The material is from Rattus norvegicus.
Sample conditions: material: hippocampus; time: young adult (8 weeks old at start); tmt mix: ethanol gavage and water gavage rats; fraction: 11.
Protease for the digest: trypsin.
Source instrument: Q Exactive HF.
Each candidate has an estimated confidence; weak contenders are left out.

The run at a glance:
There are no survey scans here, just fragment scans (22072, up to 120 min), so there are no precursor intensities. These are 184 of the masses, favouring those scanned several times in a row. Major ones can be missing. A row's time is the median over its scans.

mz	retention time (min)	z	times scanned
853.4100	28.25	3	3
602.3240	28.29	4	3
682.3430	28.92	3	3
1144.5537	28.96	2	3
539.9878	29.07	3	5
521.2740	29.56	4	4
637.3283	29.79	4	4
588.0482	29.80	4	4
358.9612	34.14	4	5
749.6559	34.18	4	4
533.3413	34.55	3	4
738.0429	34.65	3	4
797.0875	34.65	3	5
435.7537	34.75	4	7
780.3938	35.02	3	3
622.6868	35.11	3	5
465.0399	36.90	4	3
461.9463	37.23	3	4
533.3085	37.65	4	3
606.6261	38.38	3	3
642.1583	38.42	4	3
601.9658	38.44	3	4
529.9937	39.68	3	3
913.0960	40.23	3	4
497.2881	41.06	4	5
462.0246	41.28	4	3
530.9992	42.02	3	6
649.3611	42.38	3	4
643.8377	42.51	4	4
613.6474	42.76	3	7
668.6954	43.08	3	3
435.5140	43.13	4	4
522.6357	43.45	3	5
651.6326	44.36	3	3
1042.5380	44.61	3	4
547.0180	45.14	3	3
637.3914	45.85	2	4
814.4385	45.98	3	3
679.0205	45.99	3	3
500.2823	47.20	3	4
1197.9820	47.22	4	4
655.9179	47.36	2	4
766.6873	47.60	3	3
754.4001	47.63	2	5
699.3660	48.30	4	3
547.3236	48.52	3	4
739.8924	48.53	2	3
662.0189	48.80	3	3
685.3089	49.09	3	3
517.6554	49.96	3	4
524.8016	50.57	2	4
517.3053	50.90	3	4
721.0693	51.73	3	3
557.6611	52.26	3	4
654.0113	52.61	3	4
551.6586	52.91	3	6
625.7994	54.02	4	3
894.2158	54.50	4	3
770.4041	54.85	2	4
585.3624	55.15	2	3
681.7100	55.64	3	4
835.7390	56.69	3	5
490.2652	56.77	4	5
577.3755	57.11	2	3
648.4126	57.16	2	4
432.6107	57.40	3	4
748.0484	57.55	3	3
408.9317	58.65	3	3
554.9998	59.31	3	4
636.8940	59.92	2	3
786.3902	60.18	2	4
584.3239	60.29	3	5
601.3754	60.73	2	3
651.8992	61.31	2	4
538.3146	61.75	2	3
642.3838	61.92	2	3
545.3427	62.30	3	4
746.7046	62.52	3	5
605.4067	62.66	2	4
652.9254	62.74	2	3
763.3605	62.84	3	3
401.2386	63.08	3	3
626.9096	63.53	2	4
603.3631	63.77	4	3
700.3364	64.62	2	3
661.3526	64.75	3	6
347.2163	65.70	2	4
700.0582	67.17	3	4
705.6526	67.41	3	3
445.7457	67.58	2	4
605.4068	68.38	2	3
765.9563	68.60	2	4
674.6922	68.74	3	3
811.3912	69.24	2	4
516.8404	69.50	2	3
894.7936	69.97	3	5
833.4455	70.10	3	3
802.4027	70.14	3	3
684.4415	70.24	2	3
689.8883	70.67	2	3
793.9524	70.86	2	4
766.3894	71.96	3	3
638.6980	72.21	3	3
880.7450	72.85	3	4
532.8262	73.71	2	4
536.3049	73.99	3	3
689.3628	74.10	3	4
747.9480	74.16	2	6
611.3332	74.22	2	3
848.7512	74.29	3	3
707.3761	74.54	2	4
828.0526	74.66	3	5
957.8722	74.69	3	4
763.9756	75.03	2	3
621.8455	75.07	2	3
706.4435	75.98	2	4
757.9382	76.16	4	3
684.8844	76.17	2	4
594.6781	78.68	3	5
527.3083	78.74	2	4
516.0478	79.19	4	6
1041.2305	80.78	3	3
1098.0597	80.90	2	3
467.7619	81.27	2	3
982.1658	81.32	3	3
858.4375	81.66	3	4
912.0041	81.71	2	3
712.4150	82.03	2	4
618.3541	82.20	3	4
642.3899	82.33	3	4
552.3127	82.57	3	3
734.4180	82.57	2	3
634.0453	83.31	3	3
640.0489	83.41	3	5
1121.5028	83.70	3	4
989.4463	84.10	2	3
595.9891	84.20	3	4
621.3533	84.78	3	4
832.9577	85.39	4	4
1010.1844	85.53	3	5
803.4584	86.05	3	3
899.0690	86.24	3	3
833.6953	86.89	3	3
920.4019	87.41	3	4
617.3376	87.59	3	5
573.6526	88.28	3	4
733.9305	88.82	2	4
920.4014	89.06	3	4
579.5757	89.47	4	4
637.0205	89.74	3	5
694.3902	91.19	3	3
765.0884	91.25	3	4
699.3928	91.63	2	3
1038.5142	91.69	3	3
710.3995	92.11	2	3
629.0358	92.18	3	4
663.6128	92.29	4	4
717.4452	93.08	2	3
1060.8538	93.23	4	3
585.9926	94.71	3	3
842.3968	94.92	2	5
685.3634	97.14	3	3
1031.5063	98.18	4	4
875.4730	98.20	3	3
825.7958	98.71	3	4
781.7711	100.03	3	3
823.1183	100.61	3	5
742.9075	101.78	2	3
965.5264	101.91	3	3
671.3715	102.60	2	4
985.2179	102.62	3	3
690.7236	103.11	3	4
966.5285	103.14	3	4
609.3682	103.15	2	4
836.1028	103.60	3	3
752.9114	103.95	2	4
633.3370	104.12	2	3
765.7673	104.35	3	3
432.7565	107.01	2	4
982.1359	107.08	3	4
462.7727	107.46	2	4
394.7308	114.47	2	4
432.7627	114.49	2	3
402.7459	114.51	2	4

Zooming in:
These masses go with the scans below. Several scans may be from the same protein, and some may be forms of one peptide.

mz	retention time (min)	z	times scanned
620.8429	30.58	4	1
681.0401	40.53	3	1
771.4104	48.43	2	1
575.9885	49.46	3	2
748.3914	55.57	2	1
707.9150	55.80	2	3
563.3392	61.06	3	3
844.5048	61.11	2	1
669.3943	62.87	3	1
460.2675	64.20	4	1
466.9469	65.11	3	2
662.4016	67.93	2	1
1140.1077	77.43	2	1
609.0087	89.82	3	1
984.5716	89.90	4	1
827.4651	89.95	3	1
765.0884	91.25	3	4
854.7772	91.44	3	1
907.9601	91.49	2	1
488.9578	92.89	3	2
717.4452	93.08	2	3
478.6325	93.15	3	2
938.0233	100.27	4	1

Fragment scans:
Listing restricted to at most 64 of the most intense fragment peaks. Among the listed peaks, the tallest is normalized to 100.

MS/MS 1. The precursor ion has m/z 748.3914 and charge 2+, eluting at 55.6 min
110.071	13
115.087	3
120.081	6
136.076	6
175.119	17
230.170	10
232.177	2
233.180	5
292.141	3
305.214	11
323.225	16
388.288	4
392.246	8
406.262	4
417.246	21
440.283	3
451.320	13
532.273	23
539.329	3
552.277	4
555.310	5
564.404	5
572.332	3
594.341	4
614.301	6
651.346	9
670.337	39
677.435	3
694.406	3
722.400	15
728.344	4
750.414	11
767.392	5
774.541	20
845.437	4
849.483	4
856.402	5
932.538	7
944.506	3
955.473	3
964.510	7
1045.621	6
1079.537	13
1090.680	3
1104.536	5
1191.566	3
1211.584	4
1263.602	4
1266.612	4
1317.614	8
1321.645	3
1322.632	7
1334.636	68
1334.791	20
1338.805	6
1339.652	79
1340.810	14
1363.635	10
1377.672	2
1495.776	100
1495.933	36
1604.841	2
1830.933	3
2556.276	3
Labelled peaks: 175.119 -> y1 +R; 417.246 -> y3 +IE; 532.273 -> y4 +D; 845.437 -> y7 +VVD; 944.506 -> y8 +V; 1104.536 -> y9 +C[Carbamidomethyl]; 392.246 -> b1 +[TMTpro]-S; 552.277 -> b2 +C[Carbamidomethyl]; 651.346 -> b3 +V; 750.414 -> b4 +V; 849.483 -> b5 +V; 964.510 -> b6 +D; 1079.537 -> b7 +D; 1495.776 -> prec; 305.214 -> intact tag
Matches:
1. [TMTpro]-SC[Carbamidomethyl]VVVDDIER	almost certain, 99%
Protein: Vesicle-fusing ATPase (Nsf, Q9QUL6)

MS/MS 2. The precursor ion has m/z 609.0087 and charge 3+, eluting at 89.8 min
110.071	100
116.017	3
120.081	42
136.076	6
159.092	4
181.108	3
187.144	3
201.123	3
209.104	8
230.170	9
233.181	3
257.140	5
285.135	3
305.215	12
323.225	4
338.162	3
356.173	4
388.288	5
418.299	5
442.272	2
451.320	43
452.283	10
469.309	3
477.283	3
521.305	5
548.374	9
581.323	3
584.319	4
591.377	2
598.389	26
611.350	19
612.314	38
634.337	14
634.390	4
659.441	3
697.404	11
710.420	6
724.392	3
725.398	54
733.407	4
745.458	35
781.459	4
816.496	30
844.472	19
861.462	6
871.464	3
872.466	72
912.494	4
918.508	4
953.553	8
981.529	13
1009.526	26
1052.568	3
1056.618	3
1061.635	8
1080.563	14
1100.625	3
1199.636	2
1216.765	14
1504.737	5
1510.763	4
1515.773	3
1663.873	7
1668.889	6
Labelled peaks: 451.320 -> y1 +K[TMTpro]; 598.389 -> y2 +F; 745.458 -> y3 +F; 816.496 -> y4 +A; 953.553 -> y5 +H; 477.283 -> y5^2+; 1100.625 -> y6 +F; 452.283 -> b1 +[TMTpro]-F; 612.314 -> b2 +C[Carbamidomethyl]; 725.398 -> b3 +L; 872.466 -> b4 +F; 1009.526 -> b5 +H; 1080.563 -> b6 +A; 584.319 -> a2; 697.404 -> a3; 844.472 -> a4; 981.529 -> a5; 1052.568 -> a6; 181.108 -> internal-HA-CO; 209.104 -> internal-HA; 257.140 -> internal-FH-CO; 285.135 -> internal-FH; 356.173 -> internal-FHA; 110.071 -> Imm-H; 120.081 -> Imm-F; 305.215 -> intact tag
Matches:
1. [TMTpro]-FC[Carbamidomethyl]LFHAFFK[TMTpro]	almost certain, 99%
Protein: Myb-binding protein 1A (Mybbp1a, O35821)

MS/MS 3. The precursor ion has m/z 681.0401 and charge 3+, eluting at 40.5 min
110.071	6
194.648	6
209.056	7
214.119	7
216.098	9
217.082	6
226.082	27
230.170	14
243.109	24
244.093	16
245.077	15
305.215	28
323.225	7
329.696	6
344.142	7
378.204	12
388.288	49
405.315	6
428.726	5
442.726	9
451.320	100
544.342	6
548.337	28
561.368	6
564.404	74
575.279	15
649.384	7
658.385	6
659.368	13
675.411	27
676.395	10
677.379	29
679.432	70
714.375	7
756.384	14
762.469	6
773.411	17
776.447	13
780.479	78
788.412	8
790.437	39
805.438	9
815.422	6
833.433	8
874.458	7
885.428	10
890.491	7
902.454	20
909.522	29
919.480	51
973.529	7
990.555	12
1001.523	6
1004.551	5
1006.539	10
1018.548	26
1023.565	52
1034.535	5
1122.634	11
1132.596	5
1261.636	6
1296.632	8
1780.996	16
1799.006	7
Labelled peaks: 451.320 -> y1 +K[TMTpro]; 564.404 -> y2 +L; 679.432 -> y3 +D; 780.479 -> y4 +T; 909.522 -> y5 +E; 1023.565 -> y6 +N; 1122.634 -> y7 +V; 1799.006 -> y10 +K[TMTpro]DE; 243.109 -> b2 +NQ; 675.411 -> b3 +K[TMTpro]; 790.437 -> b4 +D; 919.480 -> b5 +E; 1018.548 -> b6 +V; 1132.596 -> b7 +N; 1261.636 -> b8 +E; 762.469 -> y4-H2O; 1006.539 -> y6-NH3; 1780.996 -> y10-H2O; 226.082 -> b2-NH3; 658.385 -> b3-NH3; 329.696 -> b3-NH3^2+; 773.411 -> b4-NH3; 902.454 -> b5-NH3; 1001.523 -> b6-NH3; 990.555 -> a6; 214.119 -> internal-VN; 216.098 -> internal-NE-CO; 217.082 -> internal-TD; 244.093 -> internal-NE; 245.077 -> internal-DE; 548.337 -> internal-K[TMTpro]D; 561.368 -> internal-QK[TMTpro]; 659.368 -> internal-K[TMTpro]DE-H2O; 676.395 -> internal-QK[TMTpro]D; 677.379 -> internal-K[TMTpro]DE; 776.447 -> internal-K[TMTpro]DEV; 805.438 -> internal-QK[TMTpro]DE; 305.215 -> intact tag
Matches:
1. NQK[TMTpro]DEVNETDLK[TMTpro]	almost certain, 99%
Protein: Amino acid transporter heavy chain SLC3A2 (Slc3a2, Q794F9)

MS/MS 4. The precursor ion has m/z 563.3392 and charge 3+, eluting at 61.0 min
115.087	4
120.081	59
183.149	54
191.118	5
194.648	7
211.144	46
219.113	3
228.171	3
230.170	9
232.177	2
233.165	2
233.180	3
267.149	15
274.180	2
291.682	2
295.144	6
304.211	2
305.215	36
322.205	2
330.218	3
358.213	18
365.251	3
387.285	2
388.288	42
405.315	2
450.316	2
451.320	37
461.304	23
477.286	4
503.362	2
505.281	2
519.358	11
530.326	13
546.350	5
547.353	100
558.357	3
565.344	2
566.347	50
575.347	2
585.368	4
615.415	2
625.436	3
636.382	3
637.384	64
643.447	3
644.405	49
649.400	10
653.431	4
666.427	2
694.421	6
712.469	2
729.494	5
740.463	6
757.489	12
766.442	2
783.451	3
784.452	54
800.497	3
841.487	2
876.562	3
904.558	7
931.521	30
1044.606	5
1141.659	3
Labelled peaks: 451.320 -> y1 +K[TMTpro]; 566.347 -> y2 +D; 637.384 -> y3 +A; 784.452 -> y4 +F; 931.521 -> y5 +F; 1044.606 -> y6 +L; 1141.659 -> y7 +P; 547.353 -> b2 +NK[TMTpro]; 274.180 -> b2^2+; 644.405 -> b3 +P; 757.489 -> b4 +L; 904.558 -> b5 +F; 766.442 -> y4-H2O; 530.326 -> b2-NH3; 740.463 -> b4-NH3; 519.358 -> a2; 729.494 -> a4; 876.562 -> a5; 183.149 -> internal-PL-CO; 191.118 -> internal-FA-CO; 211.144 -> internal-PL; 219.113 -> internal-FA; 267.149 -> internal-FF-CO; 295.144 -> internal-FF; 358.213 -> internal-PLF; 505.281 -> internal-PLFF; 643.447 -> internal-K[TMTpro]PL; 120.081 -> Imm-F; 305.215 -> intact tag
Matches:
1. NK[TMTpro]PLFFADK[TMTpro]	almost certain, 99%
Protein: Annexin A6 (Anxa6, P48037)

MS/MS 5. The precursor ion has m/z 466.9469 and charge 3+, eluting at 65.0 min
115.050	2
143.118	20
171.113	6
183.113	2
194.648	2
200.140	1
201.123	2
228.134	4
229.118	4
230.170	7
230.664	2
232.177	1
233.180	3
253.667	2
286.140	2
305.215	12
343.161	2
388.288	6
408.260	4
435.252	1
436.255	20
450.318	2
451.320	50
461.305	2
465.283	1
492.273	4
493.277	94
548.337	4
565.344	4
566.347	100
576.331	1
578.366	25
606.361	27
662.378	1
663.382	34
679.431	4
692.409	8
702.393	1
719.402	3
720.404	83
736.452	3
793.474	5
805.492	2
Labelled peaks: 451.320 -> y1 +K[TMTpro]; 566.347 -> y2 +D; 679.431 -> y3 +L; 736.452 -> y4 +G; 793.474 -> y5 +G; 436.255 -> b1 +[TMTpro]-M; 493.277 -> b2 +G; 606.361 -> b3 +I; 663.382 -> b4 +G; 720.404 -> b5 +G; 548.337 -> y2-H2O; 702.393 -> b5-H2O; 408.260 -> a1; 465.283 -> a2; 578.366 -> a3; 692.409 -> a5; 115.050 -> internal-GG; 143.118 -> internal-GI-CO; 171.113 -> internal-GI; 201.123 -> internal-LD-CO; 228.134 -> internal-GIG; 229.118 -> internal-LD; 286.140 -> internal-GLD; 343.161 -> internal-GGLD; 305.215 -> intact tag
Matches:
1. [TMTpro]-MGIGGLDK[TMTpro]	almost certain, 99%
Protein: Vesicle-fusing ATPase (Nsf, Q9QUL6)

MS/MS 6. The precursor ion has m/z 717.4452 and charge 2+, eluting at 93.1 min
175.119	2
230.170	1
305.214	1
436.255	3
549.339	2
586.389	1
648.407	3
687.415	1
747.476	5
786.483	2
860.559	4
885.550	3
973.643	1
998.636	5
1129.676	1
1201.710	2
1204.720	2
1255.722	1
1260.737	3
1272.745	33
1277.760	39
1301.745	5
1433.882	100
Labelled peaks: 175.119 -> y1 +R; 687.415 -> y6; 786.483 -> y7 +V; 885.550 -> y8 +V; 998.636 -> y9 +L; 436.255 -> b1 +[TMTpro]-M; 549.339 -> b2 +L; 648.407 -> b3 +V; 747.476 -> b4 +V; 860.559 -> b5 +L; 973.643 -> b6 +L; 1433.882 -> prec; 305.214 -> intact tag
Matches:
1. [TMTpro]-MLVVLLQGTR	highly likely, 90%
Protein: Annexin A6 (Anxa6, P48037)

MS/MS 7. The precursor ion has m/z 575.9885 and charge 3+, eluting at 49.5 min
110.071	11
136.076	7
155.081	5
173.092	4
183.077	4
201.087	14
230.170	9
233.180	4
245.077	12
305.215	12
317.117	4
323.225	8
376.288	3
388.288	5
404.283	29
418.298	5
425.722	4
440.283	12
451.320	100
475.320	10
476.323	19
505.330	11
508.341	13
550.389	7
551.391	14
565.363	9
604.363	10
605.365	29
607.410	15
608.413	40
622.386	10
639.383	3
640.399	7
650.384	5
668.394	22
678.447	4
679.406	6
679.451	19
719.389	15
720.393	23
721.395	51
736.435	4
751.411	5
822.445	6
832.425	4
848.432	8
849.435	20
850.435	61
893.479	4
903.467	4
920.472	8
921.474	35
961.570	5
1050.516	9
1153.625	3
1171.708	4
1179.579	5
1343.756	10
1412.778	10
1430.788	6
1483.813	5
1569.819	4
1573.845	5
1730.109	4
Labelled peaks: 451.320 -> y1 +K[TMTpro]; 550.389 -> y2 +V; 607.410 -> y3 +G; 678.447 -> y4 +A; 404.283 -> b1 +[TMTpro]-V; 475.320 -> b2 +A; 604.363 -> b3 +E; 719.389 -> b4 +D; 848.432 -> b5 +E; 376.288 -> a1; 305.215 -> intact tag
Matches:
1. [TMTpro]-VAEDEAEAGVK[TMTpro]	almost certain, 99%
Protein: Amino acid transporter heavy chain SLC3A2 (Slc3a2, Q794F9)

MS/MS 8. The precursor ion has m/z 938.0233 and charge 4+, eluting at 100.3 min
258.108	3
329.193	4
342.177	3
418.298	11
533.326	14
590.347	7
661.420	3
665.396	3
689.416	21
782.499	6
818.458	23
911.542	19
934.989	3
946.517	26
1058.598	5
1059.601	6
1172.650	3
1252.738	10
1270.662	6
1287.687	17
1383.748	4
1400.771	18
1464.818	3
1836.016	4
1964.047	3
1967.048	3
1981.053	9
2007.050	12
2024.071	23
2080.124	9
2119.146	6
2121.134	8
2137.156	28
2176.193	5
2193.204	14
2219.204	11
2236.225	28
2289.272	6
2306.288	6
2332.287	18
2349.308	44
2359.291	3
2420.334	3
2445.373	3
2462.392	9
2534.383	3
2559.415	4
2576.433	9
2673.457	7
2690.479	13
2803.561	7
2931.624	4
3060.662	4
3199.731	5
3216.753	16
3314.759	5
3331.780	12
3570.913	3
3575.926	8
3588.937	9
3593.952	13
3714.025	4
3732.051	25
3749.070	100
Labelled peaks: 329.193 -> y3 +PGR; 782.499 -> y7; 911.542 -> y8 +E; 1252.738 -> y11 +LID; 1464.818 -> y13 +PD; 1836.016 -> y16 +TNR; 1967.048 -> y17 +M; 2024.071 -> y18 +G; 2137.156 -> y19 +I; 2236.225 -> y20 +V; 2349.308 -> y21 +L; 2462.392 -> y22 +I; 2576.433 -> y23 +N; 2690.479 -> y24 +N; 2803.561 -> y25 +L; 2931.624 -> y26 +Q; 3060.662 -> y27 +E; 3216.753 -> y29 +GV; 3331.780 -> y30 +D; 418.298 -> b1 +[TMTpro]-I; 533.326 -> b2 +D; 590.347 -> b3 +G; 689.416 -> b4 +V; 818.458 -> b5 +E; 946.517 -> b6 +Q; 1059.601 -> b7 +L; 1287.687 -> b9 +NN; 1400.771 -> b10 +I; 2007.050 -> y18-NH3; 2119.146 -> y19-H2O; 2219.204 -> y20-NH3; 2332.287 -> y21-NH3; 2445.373 -> y22-NH3; 2559.415 -> y23-NH3; 2673.457 -> y24-NH3; 3199.731 -> y29-NH3; 3314.759 -> y30-NH3; 1270.662 -> b9-NH3; 1383.748 -> b10-NH3; 661.420 -> a4; 3749.070 -> prec; 258.108 -> internal-EQ; 342.177 -> internal-LNN
Matches:
1. [TMTpro]-IDGVEQLNNILVIGMTNRPDLIDEALLRPGR	almost certain, 99%
Protein: Vesicle-fusing ATPase (Nsf, Q9QUL6)

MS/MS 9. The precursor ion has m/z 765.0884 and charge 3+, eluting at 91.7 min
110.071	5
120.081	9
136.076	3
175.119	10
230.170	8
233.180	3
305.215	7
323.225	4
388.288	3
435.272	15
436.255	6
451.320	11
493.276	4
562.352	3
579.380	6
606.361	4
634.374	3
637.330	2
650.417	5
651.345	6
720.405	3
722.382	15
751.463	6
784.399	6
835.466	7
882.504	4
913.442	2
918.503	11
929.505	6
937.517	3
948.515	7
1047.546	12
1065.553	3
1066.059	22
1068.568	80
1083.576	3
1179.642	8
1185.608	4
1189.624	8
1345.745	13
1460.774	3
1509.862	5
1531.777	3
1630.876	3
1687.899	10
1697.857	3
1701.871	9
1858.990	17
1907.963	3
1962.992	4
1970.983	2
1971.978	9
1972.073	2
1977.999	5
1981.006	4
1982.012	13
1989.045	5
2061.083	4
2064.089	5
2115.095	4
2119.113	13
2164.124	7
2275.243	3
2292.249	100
Compared with scan 5, this peptide measures about 894.42 Da heavier. Recurring here: that scan's b1, b2, b3 and b5. Moved by the same mass: scan 5's y1 to 1345.745 (y8 here), y2 to 1460.774 (y9 here), y4 to 1630.876 (y11 here), y5 to 1687.899 (y12 here).
Labelled peaks: 175.119 -> y1 +R; 435.272 -> y3 +IF; 637.330 -> y5 +SD; 784.399 -> y6 +F; 913.442 -> y7 +E; 1345.745 -> y8 +K[TMTpro]; 1460.774 -> y9 +D; 1630.876 -> y11 +GL; 1687.899 -> y12 +G; 929.505 -> y14^2+ +GI; 436.255 -> b1 +[TMTpro]-M; 493.276 -> b2 +G; 606.361 -> b3 +I; 720.405 -> b5 +GG; 948.515 -> b7 +LD; 1509.862 -> b9 +K[TMTpro]E; 1858.990 -> b12 +FSD; 1972.073 -> b13 +I; 722.382 -> y9-NH3^2+; 120.081 -> Imm-F; 305.215 -> intact tag
Matches:
1. [TMTpro]-MGIGGLDK[TMTpro]EFSDIFR	almost certain, 99%
Protein: Vesicle-fusing ATPase (Nsf, Q9QUL6)

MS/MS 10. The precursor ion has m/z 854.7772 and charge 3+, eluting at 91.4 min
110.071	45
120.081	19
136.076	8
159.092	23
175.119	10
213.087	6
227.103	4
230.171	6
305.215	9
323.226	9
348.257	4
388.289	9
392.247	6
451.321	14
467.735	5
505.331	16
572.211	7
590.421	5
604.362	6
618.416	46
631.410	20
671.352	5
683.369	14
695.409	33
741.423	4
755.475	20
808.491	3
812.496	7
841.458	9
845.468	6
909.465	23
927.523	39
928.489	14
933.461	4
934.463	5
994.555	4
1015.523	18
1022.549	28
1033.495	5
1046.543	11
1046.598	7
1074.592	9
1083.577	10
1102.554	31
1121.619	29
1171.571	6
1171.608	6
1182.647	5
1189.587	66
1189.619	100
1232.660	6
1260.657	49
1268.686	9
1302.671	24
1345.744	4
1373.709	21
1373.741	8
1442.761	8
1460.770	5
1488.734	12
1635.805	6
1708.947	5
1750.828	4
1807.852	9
Labelled peaks: 175.119 -> y1 +R; 671.352 -> y5; 841.458 -> y7 +GL; 928.489 -> y8 +S; 1015.523 -> y9 +S; 1102.554 -> y10 +S; 1189.587 -> y11 +S; 1302.671 -> y12 +L; 1373.709 -> y13 +A; 1488.734 -> y14 +D; 1635.805 -> y15 +F; 1750.828 -> y16 +D; 1807.852 -> y17 +G; 392.247 -> b1 +[TMTpro]-S; 505.331 -> b2 +L; 618.416 -> b3 +L; 755.475 -> b4 +H; 812.496 -> b5 +G; 927.523 -> b6 +D; 1074.592 -> b7 +F; 1189.619 -> b8 +D; 1260.657 -> b9 +A; 1373.741 -> b10 +L; 1460.770 -> b11 +S; 1171.571 -> y11-H2O; 1171.608 -> b8-H2O; 1442.761 -> b11-H2O; 590.421 -> a3; 1046.598 -> a7; 1232.660 -> a9; 1345.744 -> a10; 110.071 -> Imm-H; 120.081 -> Imm-F; 136.076 -> Imm-Y; 305.215 -> intact tag
Matches:
1. [TMTpro]-SLLHGDFDALSSSSGLFSYVR	almost certain, 99%
Protein: Amino acid transporter heavy chain SLC3A2 (Slc3a2, Q794F9)

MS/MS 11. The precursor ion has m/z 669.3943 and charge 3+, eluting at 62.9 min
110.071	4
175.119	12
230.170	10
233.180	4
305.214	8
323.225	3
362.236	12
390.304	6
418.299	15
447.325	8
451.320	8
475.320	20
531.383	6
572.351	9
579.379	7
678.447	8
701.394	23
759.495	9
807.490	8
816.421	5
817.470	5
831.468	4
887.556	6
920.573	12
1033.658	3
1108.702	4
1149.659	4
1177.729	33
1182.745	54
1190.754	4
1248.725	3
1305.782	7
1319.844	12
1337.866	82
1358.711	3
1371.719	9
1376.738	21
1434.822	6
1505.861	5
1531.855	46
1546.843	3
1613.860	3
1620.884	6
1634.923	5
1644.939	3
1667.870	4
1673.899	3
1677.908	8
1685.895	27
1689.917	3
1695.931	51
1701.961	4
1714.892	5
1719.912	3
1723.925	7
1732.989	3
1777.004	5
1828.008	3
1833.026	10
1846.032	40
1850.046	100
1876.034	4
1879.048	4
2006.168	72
Labelled peaks: 175.119 -> y1 +R; 572.351 -> y5; 701.394 -> y6 +E; 816.421 -> y7 +D; 1248.725 -> y8 +K[TMTpro]; 1531.855 -> y10 +PW; 1644.939 -> y11 +I; 362.236 -> b1 +[TMTpro]-G; 475.320 -> b2 +I; 1190.754 -> b5 +PWK[TMTpro]; 1305.782 -> b6 +D; 1434.822 -> b7 +E; 1505.861 -> b8 +A; 817.470 -> b9^2+ +Q; 1732.989 -> b10 +V; 447.325 -> a2; 2006.168 -> prec; 305.214 -> intact tag
Matches:
1. [TMTpro]-GIPWK[TMTpro]DEAQVVR	almost certain, 99%
Protein: ATP-binding cassette sub-family A member 2 (Abca2, Q9ESR9)

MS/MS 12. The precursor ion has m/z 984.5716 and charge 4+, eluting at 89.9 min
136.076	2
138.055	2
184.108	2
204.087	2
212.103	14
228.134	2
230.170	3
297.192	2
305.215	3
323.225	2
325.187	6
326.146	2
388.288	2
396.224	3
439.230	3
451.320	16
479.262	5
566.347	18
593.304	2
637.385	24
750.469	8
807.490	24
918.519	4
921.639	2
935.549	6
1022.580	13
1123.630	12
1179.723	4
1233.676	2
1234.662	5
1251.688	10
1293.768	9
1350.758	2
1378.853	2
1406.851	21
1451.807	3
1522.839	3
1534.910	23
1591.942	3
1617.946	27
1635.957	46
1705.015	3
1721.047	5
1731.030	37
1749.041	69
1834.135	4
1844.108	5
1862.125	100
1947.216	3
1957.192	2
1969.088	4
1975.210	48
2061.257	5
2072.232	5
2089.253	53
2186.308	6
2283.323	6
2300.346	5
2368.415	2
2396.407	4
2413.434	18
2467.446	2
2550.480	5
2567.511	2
Labelled peaks: 451.320 -> y1 +K[TMTpro]; 566.347 -> y2 +D; 637.385 -> y3 +A; 750.469 -> y4 +L; 807.490 -> y5 +G; 935.549 -> y6 +Q; 1022.580 -> y7 +S; 1123.630 -> y8 +T; 1251.688 -> y9 +Q; 1350.758 -> y10 +V; 1451.807 -> y11 +T; 1522.839 -> y12 +A; 921.639 -> b3 +[TMTpro]-ALK[TMTpro]; 1179.723 -> b5 +EE; 1293.768 -> b6 +N; 1406.851 -> b7 +I; 1534.910 -> b8 +Q; 1635.957 -> b9 +T; 1749.041 -> b10 +L; 1862.125 -> b11 +L; 1975.210 -> b12 +I; 2089.253 -> b13 +N; 2186.308 -> b14 +P; 2300.346 -> b15 +N; 2413.434 -> b16 +I; 918.519 -> y6-NH3; 1233.676 -> y9-H2O; 1234.662 -> y9-NH3; 1617.946 -> b9-H2O; 1731.030 -> b10-H2O; 1844.108 -> b11-H2O; 1957.192 -> b12-H2O; 2072.232 -> b13-NH3; 2283.323 -> b15-NH3; 2396.407 -> b16-NH3; 2467.446 -> b17-NH3; 2567.511 -> b18-H2O; 1378.853 -> a7; 1721.047 -> a10; 1834.135 -> a11; 1947.216 -> a12; 2061.257 -> a13; 184.108 -> internal-NP-CO; 212.103 -> internal-NP; 228.134 -> internal-NI; 325.187 -> internal-INP; 326.146 -> internal-NPN; 396.224 -> internal-PNIA; 439.230 -> internal-INPN; 305.215 -> intact tag
Matches:
1. [TMTpro]-ALK[TMTpro]EENIQTLLINPNIATVQTSQGLADK[TMTpro]	almost certain, 99%
Protein: Multifunctional protein CAD (Cad, A0A8I5ZMM2)

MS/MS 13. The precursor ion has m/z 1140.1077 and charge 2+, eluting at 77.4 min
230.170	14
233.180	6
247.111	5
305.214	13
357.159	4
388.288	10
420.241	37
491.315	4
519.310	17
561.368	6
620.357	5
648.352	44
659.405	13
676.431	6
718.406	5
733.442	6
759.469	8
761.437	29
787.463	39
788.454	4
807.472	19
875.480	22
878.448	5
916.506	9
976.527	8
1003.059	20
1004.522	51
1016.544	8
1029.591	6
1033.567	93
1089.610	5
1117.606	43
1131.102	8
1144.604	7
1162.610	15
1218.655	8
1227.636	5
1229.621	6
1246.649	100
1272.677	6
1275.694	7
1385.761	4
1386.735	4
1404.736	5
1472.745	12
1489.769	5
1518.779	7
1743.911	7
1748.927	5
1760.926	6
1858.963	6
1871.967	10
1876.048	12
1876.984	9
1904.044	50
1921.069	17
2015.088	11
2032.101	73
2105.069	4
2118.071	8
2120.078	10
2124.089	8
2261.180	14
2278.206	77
Labelled peaks: 247.111 -> y2 +PM; 807.472 -> y4 +K[TMTpro]Q; 1033.567 -> y6 +PE; 1162.610 -> y7 +E; 1275.694 -> y8 +L; 1404.736 -> y9 +E; 1518.779 -> y10 +N; 420.241 -> b1 +[TMTpro]-D; 519.310 -> b2 +V; 648.352 -> b3 +E; 761.437 -> b4 +L; 875.480 -> b5 +N; 1004.522 -> b6 +E; 1117.606 -> b7 +L; 1246.649 -> b8 +E; 1472.745 -> b10 +PE; 357.159 -> y3-H2O; 1016.544 -> y6-NH3; 1144.604 -> y7-H2O; 1386.735 -> y9-H2O; 1229.621 -> b8-NH3; 2015.088 -> b12-H2O; 491.315 -> a2; 620.357 -> a3; 733.442 -> a4; 976.527 -> a6; 1089.610 -> a7; 1218.655 -> a8; 1131.102 -> prec-H2O^2+; 561.368 -> internal-K[TMTpro]Q; 659.405 -> internal-PEK[TMTpro]; 787.463 -> internal-PEK[TMTpro]Q; 305.214 -> intact tag
Matches:
1. [TMTpro]-DVELNELEPEK[TMTpro]QPM	almost certain, 99%
Protein: Amino acid transporter heavy chain SLC3A2 (Slc3a2, Q794F9)

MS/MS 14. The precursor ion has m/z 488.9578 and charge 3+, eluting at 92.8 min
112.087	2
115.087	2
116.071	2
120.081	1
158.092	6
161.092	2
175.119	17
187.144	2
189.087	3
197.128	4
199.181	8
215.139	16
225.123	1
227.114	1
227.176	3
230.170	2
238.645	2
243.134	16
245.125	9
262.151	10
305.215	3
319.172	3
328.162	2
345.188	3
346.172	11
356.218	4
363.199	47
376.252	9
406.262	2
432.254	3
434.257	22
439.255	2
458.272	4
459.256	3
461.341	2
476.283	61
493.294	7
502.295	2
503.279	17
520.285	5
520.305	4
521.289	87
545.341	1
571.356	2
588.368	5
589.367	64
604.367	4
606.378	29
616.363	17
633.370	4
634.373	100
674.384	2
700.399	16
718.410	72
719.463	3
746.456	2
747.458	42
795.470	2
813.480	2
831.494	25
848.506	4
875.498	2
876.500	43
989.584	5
Labelled peaks: 175.119 -> y1 +R; 262.151 -> y2 +S; 363.199 -> y3 +T; 476.283 -> y4 +I; 238.645 -> y4^2+; 589.367 -> y5 +L; 718.410 -> y6 +E; 831.494 -> y7 +L; 434.257 -> b1 +[TMTpro]-E; 521.289 -> b2 +S; 634.373 -> b3 +I; 747.458 -> b4 +L; 876.500 -> b5 +E; 989.584 -> b6 +L; 158.092 -> y1-NH3; 245.125 -> y2-NH3; 345.188 -> y3-H2O; 346.172 -> y3-NH3; 458.272 -> y4-H2O; 459.256 -> y4-NH3; 571.356 -> y5-H2O; 700.399 -> y6-H2O; 813.480 -> y7-H2O; 503.279 -> b2-H2O; 616.363 -> b3-H2O; 406.262 -> a1; 493.294 -> a2; 606.378 -> a3; 719.463 -> a4; 848.506 -> a5; 161.092 -> internal-TS-CO; 187.144 -> internal-IT-CO; 189.087 -> internal-TS; 197.128 -> internal-IT-H2O; 199.181 -> internal-IL-CO; 215.139 -> internal-IT; 225.123 -> internal-LE-H2O; 227.176 -> internal-IL; 243.134 -> internal-LE; 356.218 -> internal-ILE; 112.087 -> Imm-R-NH3; 305.215 -> intact tag
Matches:
1. [TMTpro]-ESILELITSR	almost certain, 99%
Protein: Annexin A6 (Anxa6, P48037)

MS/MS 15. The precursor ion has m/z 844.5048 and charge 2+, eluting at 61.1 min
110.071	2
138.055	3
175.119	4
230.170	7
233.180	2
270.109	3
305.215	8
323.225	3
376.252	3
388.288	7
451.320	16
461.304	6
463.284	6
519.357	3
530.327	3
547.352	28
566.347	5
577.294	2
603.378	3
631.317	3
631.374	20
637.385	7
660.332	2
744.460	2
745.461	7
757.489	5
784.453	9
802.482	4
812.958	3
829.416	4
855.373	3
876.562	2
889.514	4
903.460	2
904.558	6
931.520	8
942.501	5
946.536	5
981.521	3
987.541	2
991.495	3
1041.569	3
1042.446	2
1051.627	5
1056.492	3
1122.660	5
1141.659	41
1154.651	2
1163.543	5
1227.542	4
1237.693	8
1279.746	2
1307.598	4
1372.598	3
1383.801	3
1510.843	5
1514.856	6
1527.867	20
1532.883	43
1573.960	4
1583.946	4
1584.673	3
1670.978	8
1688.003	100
Same neutral mass as scan 4, in a different charge state and at about the same time. Shared peaks include that scan's b4, b5, y1, y2, y3, y4, y5 and y7.
Labelled peaks: 451.320 -> y1 +K[TMTpro]; 566.347 -> y2 +D; 637.385 -> y3 +A; 784.453 -> y4 +F; 931.520 -> y5 +F; 1141.659 -> y7 +PL; 1573.960 -> y8 +K[TMTpro]; 547.352 -> b2 +NK[TMTpro]; 757.489 -> b4 +PL; 904.558 -> b5 +F; 1051.627 -> b6 +F; 1122.660 -> b7 +A; 1237.693 -> b8 +D; 530.327 -> b2-NH3; 519.357 -> a2; 876.562 -> a5; 1688.003 -> prec; 305.215 -> intact tag
Matches:
1. NK[TMTpro]PLFFADK[TMTpro]	almost certain, 99%
Protein: Annexin A6 (Anxa6, P48037)

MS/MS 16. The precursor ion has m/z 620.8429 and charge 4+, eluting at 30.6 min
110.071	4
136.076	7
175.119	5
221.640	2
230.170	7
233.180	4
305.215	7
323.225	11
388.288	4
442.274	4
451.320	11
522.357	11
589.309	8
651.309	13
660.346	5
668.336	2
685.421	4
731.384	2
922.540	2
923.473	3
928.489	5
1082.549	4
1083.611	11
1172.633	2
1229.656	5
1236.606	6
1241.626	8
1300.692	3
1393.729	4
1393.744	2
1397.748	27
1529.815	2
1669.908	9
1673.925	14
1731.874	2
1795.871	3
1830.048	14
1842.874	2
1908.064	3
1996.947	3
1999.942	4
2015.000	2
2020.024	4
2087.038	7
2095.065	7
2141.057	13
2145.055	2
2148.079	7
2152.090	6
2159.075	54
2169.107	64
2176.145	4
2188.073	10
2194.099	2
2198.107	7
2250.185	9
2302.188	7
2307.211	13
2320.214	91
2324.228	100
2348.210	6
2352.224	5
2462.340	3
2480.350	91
Labelled peaks: 175.119 -> y1 +R; 922.540 -> y6; 1172.633 -> y8 +SY; 1229.656 -> y9 +G; 1300.692 -> y10 +A; 1397.748 -> y11 +P; 1830.048 -> y12 +K[TMTpro]; 651.309 -> b3 +[TMTpro]-C[Carbamidomethyl]AD; 1083.611 -> b4 +K[TMTpro]; 2480.350 -> prec; 136.076 -> Imm-Y; 305.215 -> intact tag
Matches:
1. [TMTpro]-C[Carbamidomethyl]ADK[TMTpro]PAGSYSGGNK[TMTpro]R	highly likely, 90%
Protein: ATP-binding cassette sub-family A member 2 (Abca2, Q9ESR9)

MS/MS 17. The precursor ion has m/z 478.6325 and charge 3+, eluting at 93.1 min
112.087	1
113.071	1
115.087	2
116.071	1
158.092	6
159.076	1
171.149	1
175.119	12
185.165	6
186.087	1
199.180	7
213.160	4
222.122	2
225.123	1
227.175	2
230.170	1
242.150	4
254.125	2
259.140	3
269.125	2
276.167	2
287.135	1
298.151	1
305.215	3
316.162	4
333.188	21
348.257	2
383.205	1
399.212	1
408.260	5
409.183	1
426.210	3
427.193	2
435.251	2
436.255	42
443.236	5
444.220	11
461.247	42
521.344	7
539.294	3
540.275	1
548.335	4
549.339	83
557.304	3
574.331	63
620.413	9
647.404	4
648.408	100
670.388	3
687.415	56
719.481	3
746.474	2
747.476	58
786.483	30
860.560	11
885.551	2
Same neutral mass as scan 6, at another charge and at about the same time. Recurring here: that scan's b2, b3, b4, b5, y1, y6, y7 and y8.
Labelled peaks: 175.119 -> y1 +R; 276.167 -> y2 +T; 333.188 -> y3 +G; 461.247 -> y4 +Q; 574.331 -> y5 +L; 687.415 -> y6 +L; 786.483 -> y7 +V; 885.551 -> y8 +V; 436.255 -> b1 +[TMTpro]-M; 549.339 -> b2 +L; 648.408 -> b3 +V; 747.476 -> b4 +V; 860.560 -> b5 +L; 158.092 -> y1-NH3; 259.140 -> y2-NH3; 316.162 -> y3-NH3; 443.236 -> y4-H2O; 444.220 -> y4-NH3; 222.122 -> y4-H2O^2+; 557.304 -> y5-NH3; 670.388 -> y6-NH3; 408.260 -> a1; 521.344 -> a2; 620.413 -> a3; 719.481 -> a4; 159.076 -> internal-GT; 185.165 -> internal-LV-CO; 186.087 -> internal-QG; 199.180 -> internal-LL-CO; 213.160 -> internal-LV; 227.175 -> internal-LL; 242.150 -> internal-LQ; 269.125 -> internal-QGT-H2O; 287.135 -> internal-QGT; 112.087 -> Imm-R-NH3; 305.215 -> intact tag
Matches:
1. [TMTpro]-MLVVLLQGTR	almost certain, 99%
Protein: Annexin A6 (Anxa6, P48037)

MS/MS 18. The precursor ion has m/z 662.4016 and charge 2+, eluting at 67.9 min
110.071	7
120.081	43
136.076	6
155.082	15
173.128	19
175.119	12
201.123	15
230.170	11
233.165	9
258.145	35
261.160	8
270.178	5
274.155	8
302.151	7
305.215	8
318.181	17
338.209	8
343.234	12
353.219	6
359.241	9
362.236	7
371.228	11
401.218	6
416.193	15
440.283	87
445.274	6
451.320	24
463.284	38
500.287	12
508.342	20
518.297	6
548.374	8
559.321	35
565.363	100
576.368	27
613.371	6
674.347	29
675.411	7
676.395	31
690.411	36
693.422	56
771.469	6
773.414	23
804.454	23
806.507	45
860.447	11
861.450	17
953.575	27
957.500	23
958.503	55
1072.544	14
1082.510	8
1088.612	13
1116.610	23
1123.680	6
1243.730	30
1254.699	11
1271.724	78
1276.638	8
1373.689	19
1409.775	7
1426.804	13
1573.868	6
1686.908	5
Labelled peaks: 451.320 -> y1 +K[TMTpro]; 508.342 -> y2 +G; 565.363 -> y3 +G; 693.422 -> y4 +Q; 806.507 -> y5 +L; 953.575 -> y6 +F; 1123.680 -> y8 +GL; 201.123 -> b2 +TV; 258.145 -> b3 +G; 371.228 -> b4 +L; 518.297 -> b5 +F; 675.411 -> y4-H2O; 676.395 -> y4-NH3; 353.219 -> b4-H2O; 500.287 -> b5-H2O; 613.371 -> b6-H2O; 173.128 -> a2; 343.234 -> a4; 318.181 -> internal-GLF; 120.081 -> Imm-F; 305.215 -> intact tag
Matches:
1. TVGLFLQGGK[TMTpro]	almost certain, 99%
Protein: Glycerol-3-phosphate dehydrogenase, mitochondrial (Gpd2, P35571)

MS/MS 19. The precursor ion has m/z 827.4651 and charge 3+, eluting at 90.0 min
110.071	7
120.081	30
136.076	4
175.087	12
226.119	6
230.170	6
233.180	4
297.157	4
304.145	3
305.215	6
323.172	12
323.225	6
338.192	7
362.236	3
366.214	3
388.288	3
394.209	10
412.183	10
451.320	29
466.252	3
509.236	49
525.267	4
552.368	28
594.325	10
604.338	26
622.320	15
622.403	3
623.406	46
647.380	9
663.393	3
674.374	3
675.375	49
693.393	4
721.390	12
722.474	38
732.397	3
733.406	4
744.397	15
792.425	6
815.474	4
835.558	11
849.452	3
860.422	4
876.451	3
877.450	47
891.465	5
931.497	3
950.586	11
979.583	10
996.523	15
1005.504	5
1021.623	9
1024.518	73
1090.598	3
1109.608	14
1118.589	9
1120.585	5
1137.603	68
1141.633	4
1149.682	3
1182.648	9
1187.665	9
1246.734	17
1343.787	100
Labelled peaks: 451.320 -> y1 +K[TMTpro]; 552.368 -> y2 +T; 623.406 -> y3 +A; 722.474 -> y4 +V; 835.558 -> y5 +I; 950.586 -> y6 +D; 1021.623 -> y7 +A; 1149.682 -> y8 +Q; 1246.734 -> y9 +P; 1343.787 -> y10 +P; 362.236 -> b1 +[TMTpro]-G; 604.338 -> b3 +QN; 675.375 -> b4 +A; 877.450 -> b5 +W[Oxidation]; 1024.518 -> b6 +F; 1137.603 -> b7 +L; 663.393 -> y10-H2O^2+; 860.422 -> b5-NH3; 1120.585 -> b7-NH3; 647.380 -> a4; 849.452 -> a5; 996.523 -> a6; 1109.608 -> a7; 226.119 -> internal-PQ; 297.157 -> internal-PQA; 323.172 -> internal-PPQ; 394.209 -> internal-PPQA; 412.183 -> internal-PQAD; 509.236 -> internal-PPQAD; 525.267 -> internal-PQADI; 622.320 -> internal-PPQADI; 120.081 -> Imm-F; 305.215 -> intact tag
Matches:
1. [TMTpro]-GQNAW[Oxidation]FLPPQADIVATK[TMTpro]	highly likely, 90%
Protein: Amino acid transporter heavy chain SLC3A2 (Slc3a2, Q794F9)

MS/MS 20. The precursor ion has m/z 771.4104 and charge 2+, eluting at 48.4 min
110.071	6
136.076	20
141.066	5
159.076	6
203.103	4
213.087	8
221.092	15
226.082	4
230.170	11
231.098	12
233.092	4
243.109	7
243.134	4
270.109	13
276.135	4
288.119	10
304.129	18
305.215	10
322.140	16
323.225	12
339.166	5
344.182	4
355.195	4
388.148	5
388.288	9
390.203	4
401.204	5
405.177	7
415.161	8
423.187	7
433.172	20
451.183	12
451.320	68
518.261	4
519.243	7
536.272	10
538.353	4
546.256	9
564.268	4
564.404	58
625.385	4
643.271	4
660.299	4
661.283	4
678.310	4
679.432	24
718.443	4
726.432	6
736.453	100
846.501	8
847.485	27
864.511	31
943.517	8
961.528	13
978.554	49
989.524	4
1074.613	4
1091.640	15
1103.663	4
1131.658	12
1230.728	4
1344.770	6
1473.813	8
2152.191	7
Labelled peaks: 451.320 -> y1 +K[TMTpro]; 564.404 -> y2 +L; 679.432 -> y3 +D; 736.453 -> y4 +G; 864.511 -> y5 +Q; 978.554 -> y6 +N; 1091.640 -> y7 +L; 221.092 -> b2 +YG; 322.140 -> b3 +T; 451.183 -> b4 +E; 564.268 -> b5 +L; 678.310 -> b6 +N; 718.443 -> y4-H2O; 846.501 -> y5-H2O; 847.485 -> y5-NH3; 961.528 -> y6-NH3; 1074.613 -> y7-NH3; 304.129 -> b3-H2O; 433.172 -> b4-H2O; 546.256 -> b5-H2O; 660.299 -> b6-H2O; 661.283 -> b6-NH3; 423.187 -> a4; 536.272 -> a5; 141.066 -> internal-GT-H2O; 159.076 -> internal-GT; 203.103 -> internal-TE-CO; 213.087 -> internal-TE-H2O; 231.098 -> internal-TE; 243.109 -> internal-NQ; 243.134 -> internal-EL; 270.109 -> internal-GTE-H2O; 288.119 -> internal-GTE; 344.182 -> internal-TEL; 401.204 -> internal-GTEL; 415.161 -> internal-NQGD; 136.076 -> Imm-Y; 305.215 -> intact tag
Matches:
1. YGTELNQGDLK[TMTpro]	almost certain, 99%
Protein: Striatin-3 (Strn3, P58405)

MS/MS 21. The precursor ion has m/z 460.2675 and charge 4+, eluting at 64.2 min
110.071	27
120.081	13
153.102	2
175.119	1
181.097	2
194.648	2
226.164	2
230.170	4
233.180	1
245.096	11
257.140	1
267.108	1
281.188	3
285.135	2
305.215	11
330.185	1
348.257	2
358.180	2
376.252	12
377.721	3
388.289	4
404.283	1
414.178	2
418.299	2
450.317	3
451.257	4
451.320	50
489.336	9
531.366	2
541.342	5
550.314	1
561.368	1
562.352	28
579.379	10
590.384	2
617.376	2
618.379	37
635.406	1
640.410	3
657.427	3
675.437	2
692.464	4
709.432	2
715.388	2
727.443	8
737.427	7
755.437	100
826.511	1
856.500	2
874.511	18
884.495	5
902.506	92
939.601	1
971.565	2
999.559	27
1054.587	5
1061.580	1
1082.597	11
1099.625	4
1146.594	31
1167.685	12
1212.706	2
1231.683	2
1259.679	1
Labelled peaks: 451.320 -> y1 +K[TMTpro]; 226.164 -> y1^2+; 579.379 -> y2 +Q; 692.464 -> y3 +L; 376.252 -> b1 +[TMTpro]-A; 489.336 -> b2 +L; 618.379 -> b3 +E; 755.437 -> b4 +H; 902.506 -> b5 +F; 999.559 -> b6 +P; 1146.594 -> b7 +M[Oxidation]; 1259.679 -> b8 +L; 561.368 -> y2-H2O; 562.352 -> y2-NH3; 675.437 -> y3-NH3; 737.427 -> b4-H2O; 884.495 -> b5-H2O; 1082.597 -> b7-CH4SO; 348.257 -> a1; 590.384 -> a3; 727.443 -> a4; 874.511 -> a5; 971.565 -> a6; 1231.683 -> a8; 245.096 -> internal-PM[Oxidation]; 257.140 -> internal-HF-CO; 267.108 -> internal-EH; 285.135 -> internal-HF; 358.180 -> internal-PM[Oxidation]L; 414.178 -> internal-EHF; 110.071 -> Imm-H; 120.081 -> Imm-F; 305.215 -> intact tag
Matches:
1. [TMTpro]-ALEHFPM[Oxidation]LQK[TMTpro]	almost certain, 99%
Protein: Glycerol-3-phosphate dehydrogenase, mitochondrial (Gpd2, P35571)

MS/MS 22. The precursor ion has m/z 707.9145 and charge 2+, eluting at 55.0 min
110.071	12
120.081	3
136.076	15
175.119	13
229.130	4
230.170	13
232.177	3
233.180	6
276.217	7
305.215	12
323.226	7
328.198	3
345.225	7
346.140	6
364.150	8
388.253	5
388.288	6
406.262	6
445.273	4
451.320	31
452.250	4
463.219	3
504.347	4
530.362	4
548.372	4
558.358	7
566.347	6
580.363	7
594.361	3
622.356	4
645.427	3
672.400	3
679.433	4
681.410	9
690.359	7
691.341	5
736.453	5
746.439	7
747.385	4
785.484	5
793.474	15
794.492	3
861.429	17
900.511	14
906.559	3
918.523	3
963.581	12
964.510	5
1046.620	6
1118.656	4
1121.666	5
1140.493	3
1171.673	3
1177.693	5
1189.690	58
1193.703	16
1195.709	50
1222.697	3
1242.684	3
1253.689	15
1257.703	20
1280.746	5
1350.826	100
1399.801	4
Compared with scan 5, this peptide measures about 16.00 Da heavier. The peaks in common include that scan's y1, y2, y3, y4 and y5. Shifted by that mass: that scan's b1 to 452.250, b3 to 622.356.
Labelled peaks: 451.320 -> y1 +K[TMTpro]; 566.347 -> y2 +D; 679.433 -> y3 +L; 736.453 -> y4 +G; 793.474 -> y5 +G; 906.559 -> y6 +I; 963.581 -> y7 +G; 452.250 -> b1 +[TMTpro]-M[Oxidation]; 622.356 -> b3 +GI; 964.510 -> b7; 445.273 -> y6-NH3^2+; 558.358 -> b3-CH4SO; 672.400 -> b5-CH4SO; 785.484 -> b6-CH4SO; 900.511 -> b7-CH4SO; 594.361 -> a3; 305.215 -> intact tag
Matches:
1. [TMTpro]-M[Oxidation]GIGGLDK[TMTpro]	almost certain, 99%
Protein: Vesicle-fusing ATPase (Nsf, Q9QUL6)

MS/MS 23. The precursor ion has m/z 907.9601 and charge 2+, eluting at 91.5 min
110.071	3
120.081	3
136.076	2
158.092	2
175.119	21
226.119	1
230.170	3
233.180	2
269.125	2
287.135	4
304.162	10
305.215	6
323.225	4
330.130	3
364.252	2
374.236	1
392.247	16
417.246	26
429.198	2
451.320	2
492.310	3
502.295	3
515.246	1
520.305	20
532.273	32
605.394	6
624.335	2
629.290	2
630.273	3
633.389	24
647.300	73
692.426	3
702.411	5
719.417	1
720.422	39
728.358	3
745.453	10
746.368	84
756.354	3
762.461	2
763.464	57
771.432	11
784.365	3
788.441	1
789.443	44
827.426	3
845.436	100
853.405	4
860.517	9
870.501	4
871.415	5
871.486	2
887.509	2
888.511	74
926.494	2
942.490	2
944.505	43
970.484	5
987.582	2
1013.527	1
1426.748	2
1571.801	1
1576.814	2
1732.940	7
Against scan 1, this peptide measures about 319.14 Da heavier. Shared peaks include scan 1's b1, y1, y3, y4, y7 and y8. Moved by the same mass: scan 1's b2 to 871.415 (b5 here), b3 to 970.484 (b6 here).
Labelled peaks: 175.119 -> y1 +R; 304.162 -> y2 +E; 417.246 -> y3 +I; 532.273 -> y4 +D; 647.300 -> y5 +D; 746.368 -> y6 +V; 845.436 -> y7 +V; 944.505 -> y8 +V; 392.247 -> b1 +[TMTpro]-S; 520.305 -> b2 +Q; 633.389 -> b3 +L; 720.422 -> b4 +S; 871.415 -> b5 +C[Trioxidation]; 970.484 -> b6 +V; 158.092 -> y1-NH3; 287.135 -> y2-NH3; 515.246 -> y4-NH3; 629.290 -> y5-H2O; 630.273 -> y5-NH3; 728.358 -> y6-H2O; 827.426 -> y7-H2O; 926.494 -> y8-H2O; 502.295 -> b2-H2O; 702.411 -> b4-H2O; 853.405 -> b5-H2O; 364.252 -> a1; 492.310 -> a2; 605.394 -> a3; 692.426 -> a4; 942.490 -> a6; 330.130 -> internal-VDD; 429.198 -> internal-VVDD; 305.215 -> intact tag
Matches:
1. [TMTpro]-SQLSC[Trioxidation]VVVDDIER	highly likely, 90%
Protein: Vesicle-fusing ATPase (Nsf, Q9QUL6)

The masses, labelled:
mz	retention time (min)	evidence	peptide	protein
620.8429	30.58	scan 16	[TMTpro]-C[Carbamidomethyl]ADK[TMTpro]PAGSYSGGNK[TMTpro]R	Abca2
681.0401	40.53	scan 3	NQK[TMTpro]DEVNETDLK[TMTpro]	Slc3a2
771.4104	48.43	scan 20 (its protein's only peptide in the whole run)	YGTELNQGDLK[TMTpro]	Strn3 (rests on one peptide)
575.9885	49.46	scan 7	[TMTpro]-VAEDEAEAGVK[TMTpro]	Slc3a2
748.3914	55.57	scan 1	[TMTpro]-SC[Carbamidomethyl]VVVDDIER	Nsf
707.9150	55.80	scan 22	[TMTpro]-M[Oxidation]GIGGLDK[TMTpro]	Nsf
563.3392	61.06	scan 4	NK[TMTpro]PLFFADK[TMTpro]	Anxa6
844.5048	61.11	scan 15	NK[TMTpro]PLFFADK[TMTpro]	Anxa6
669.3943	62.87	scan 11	[TMTpro]-GIPWK[TMTpro]DEAQVVR	Abca2
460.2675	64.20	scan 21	[TMTpro]-ALEHFPM[Oxidation]LQK[TMTpro]	Gpd2
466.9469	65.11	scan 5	[TMTpro]-MGIGGLDK[TMTpro]	Nsf
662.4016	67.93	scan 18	TVGLFLQGGK[TMTpro]	Gpd2
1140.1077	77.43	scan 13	[TMTpro]-DVELNELEPEK[TMTpro]QPM	Slc3a2
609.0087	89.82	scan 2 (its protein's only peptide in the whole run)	[TMTpro]-FC[Carbamidomethyl]LFHAFFK[TMTpro]	Mybbp1a (rests on one peptide)
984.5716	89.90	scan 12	[TMTpro]-ALK[TMTpro]EENIQTLLINPNIATVQTSQGLADK[TMTpro]	Cad
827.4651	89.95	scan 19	[TMTpro]-GQNAW[Oxidation]FLPPQADIVATK[TMTpro]	Slc3a2
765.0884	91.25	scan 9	[TMTpro]-MGIGGLDK[TMTpro]EFSDIFR	Nsf
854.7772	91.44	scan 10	[TMTpro]-SLLHGDFDALSSSSGLFSYVR	Slc3a2
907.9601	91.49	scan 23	[TMTpro]-SQLSC[Trioxidation]VVVDDIER	Nsf
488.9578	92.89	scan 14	[TMTpro]-ESILELITSR	Anxa6
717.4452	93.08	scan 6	[TMTpro]-MLVVLLQGTR	Anxa6
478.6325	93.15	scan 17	[TMTpro]-MLVVLLQGTR	Anxa6
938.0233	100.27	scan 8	[TMTpro]-IDGVEQLNNILVIGMTNRPDLIDEALLRPGR	Nsf

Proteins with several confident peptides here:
- Scans 1, 5, 8, 9, 22 and 23: 5 peptides of Vesicle-fusing ATPase (Nsf, Q9QUL6). These scans cover residues 218-232, 358-388 and 595-607 of its 744 residues.
- Scans 3, 7, 10, 13 and 19: 5 peptides of Amino acid transporter heavy chain SLC3A2 (Slc3a2, Q794F9). These scans cover residues 11-24, 43-53, 160-171, 207-223 and 429-449 of its 527 residues.
- Scans 4, 6, 14, 15 and 17: 3 peptides of Annexin A6 (Anxa6, P48037). These scans cover residues 41-50, 157-166 and 599-607 of its 673 residues.
- Scans 11 and 16: 2 peptides of ATP-binding cassette sub-family A member 2 (Abca2, Q9ESR9). These scans cover residues 2157-2168 and 2179-2193 of its 2434 residues.
- Scans 18 and 21: 2 peptides of Glycerol-3-phosphate dehydrogenase, mitochondrial (Gpd2, P35571). These scans cover residues 200-209 and 464-473 of its 727 residues.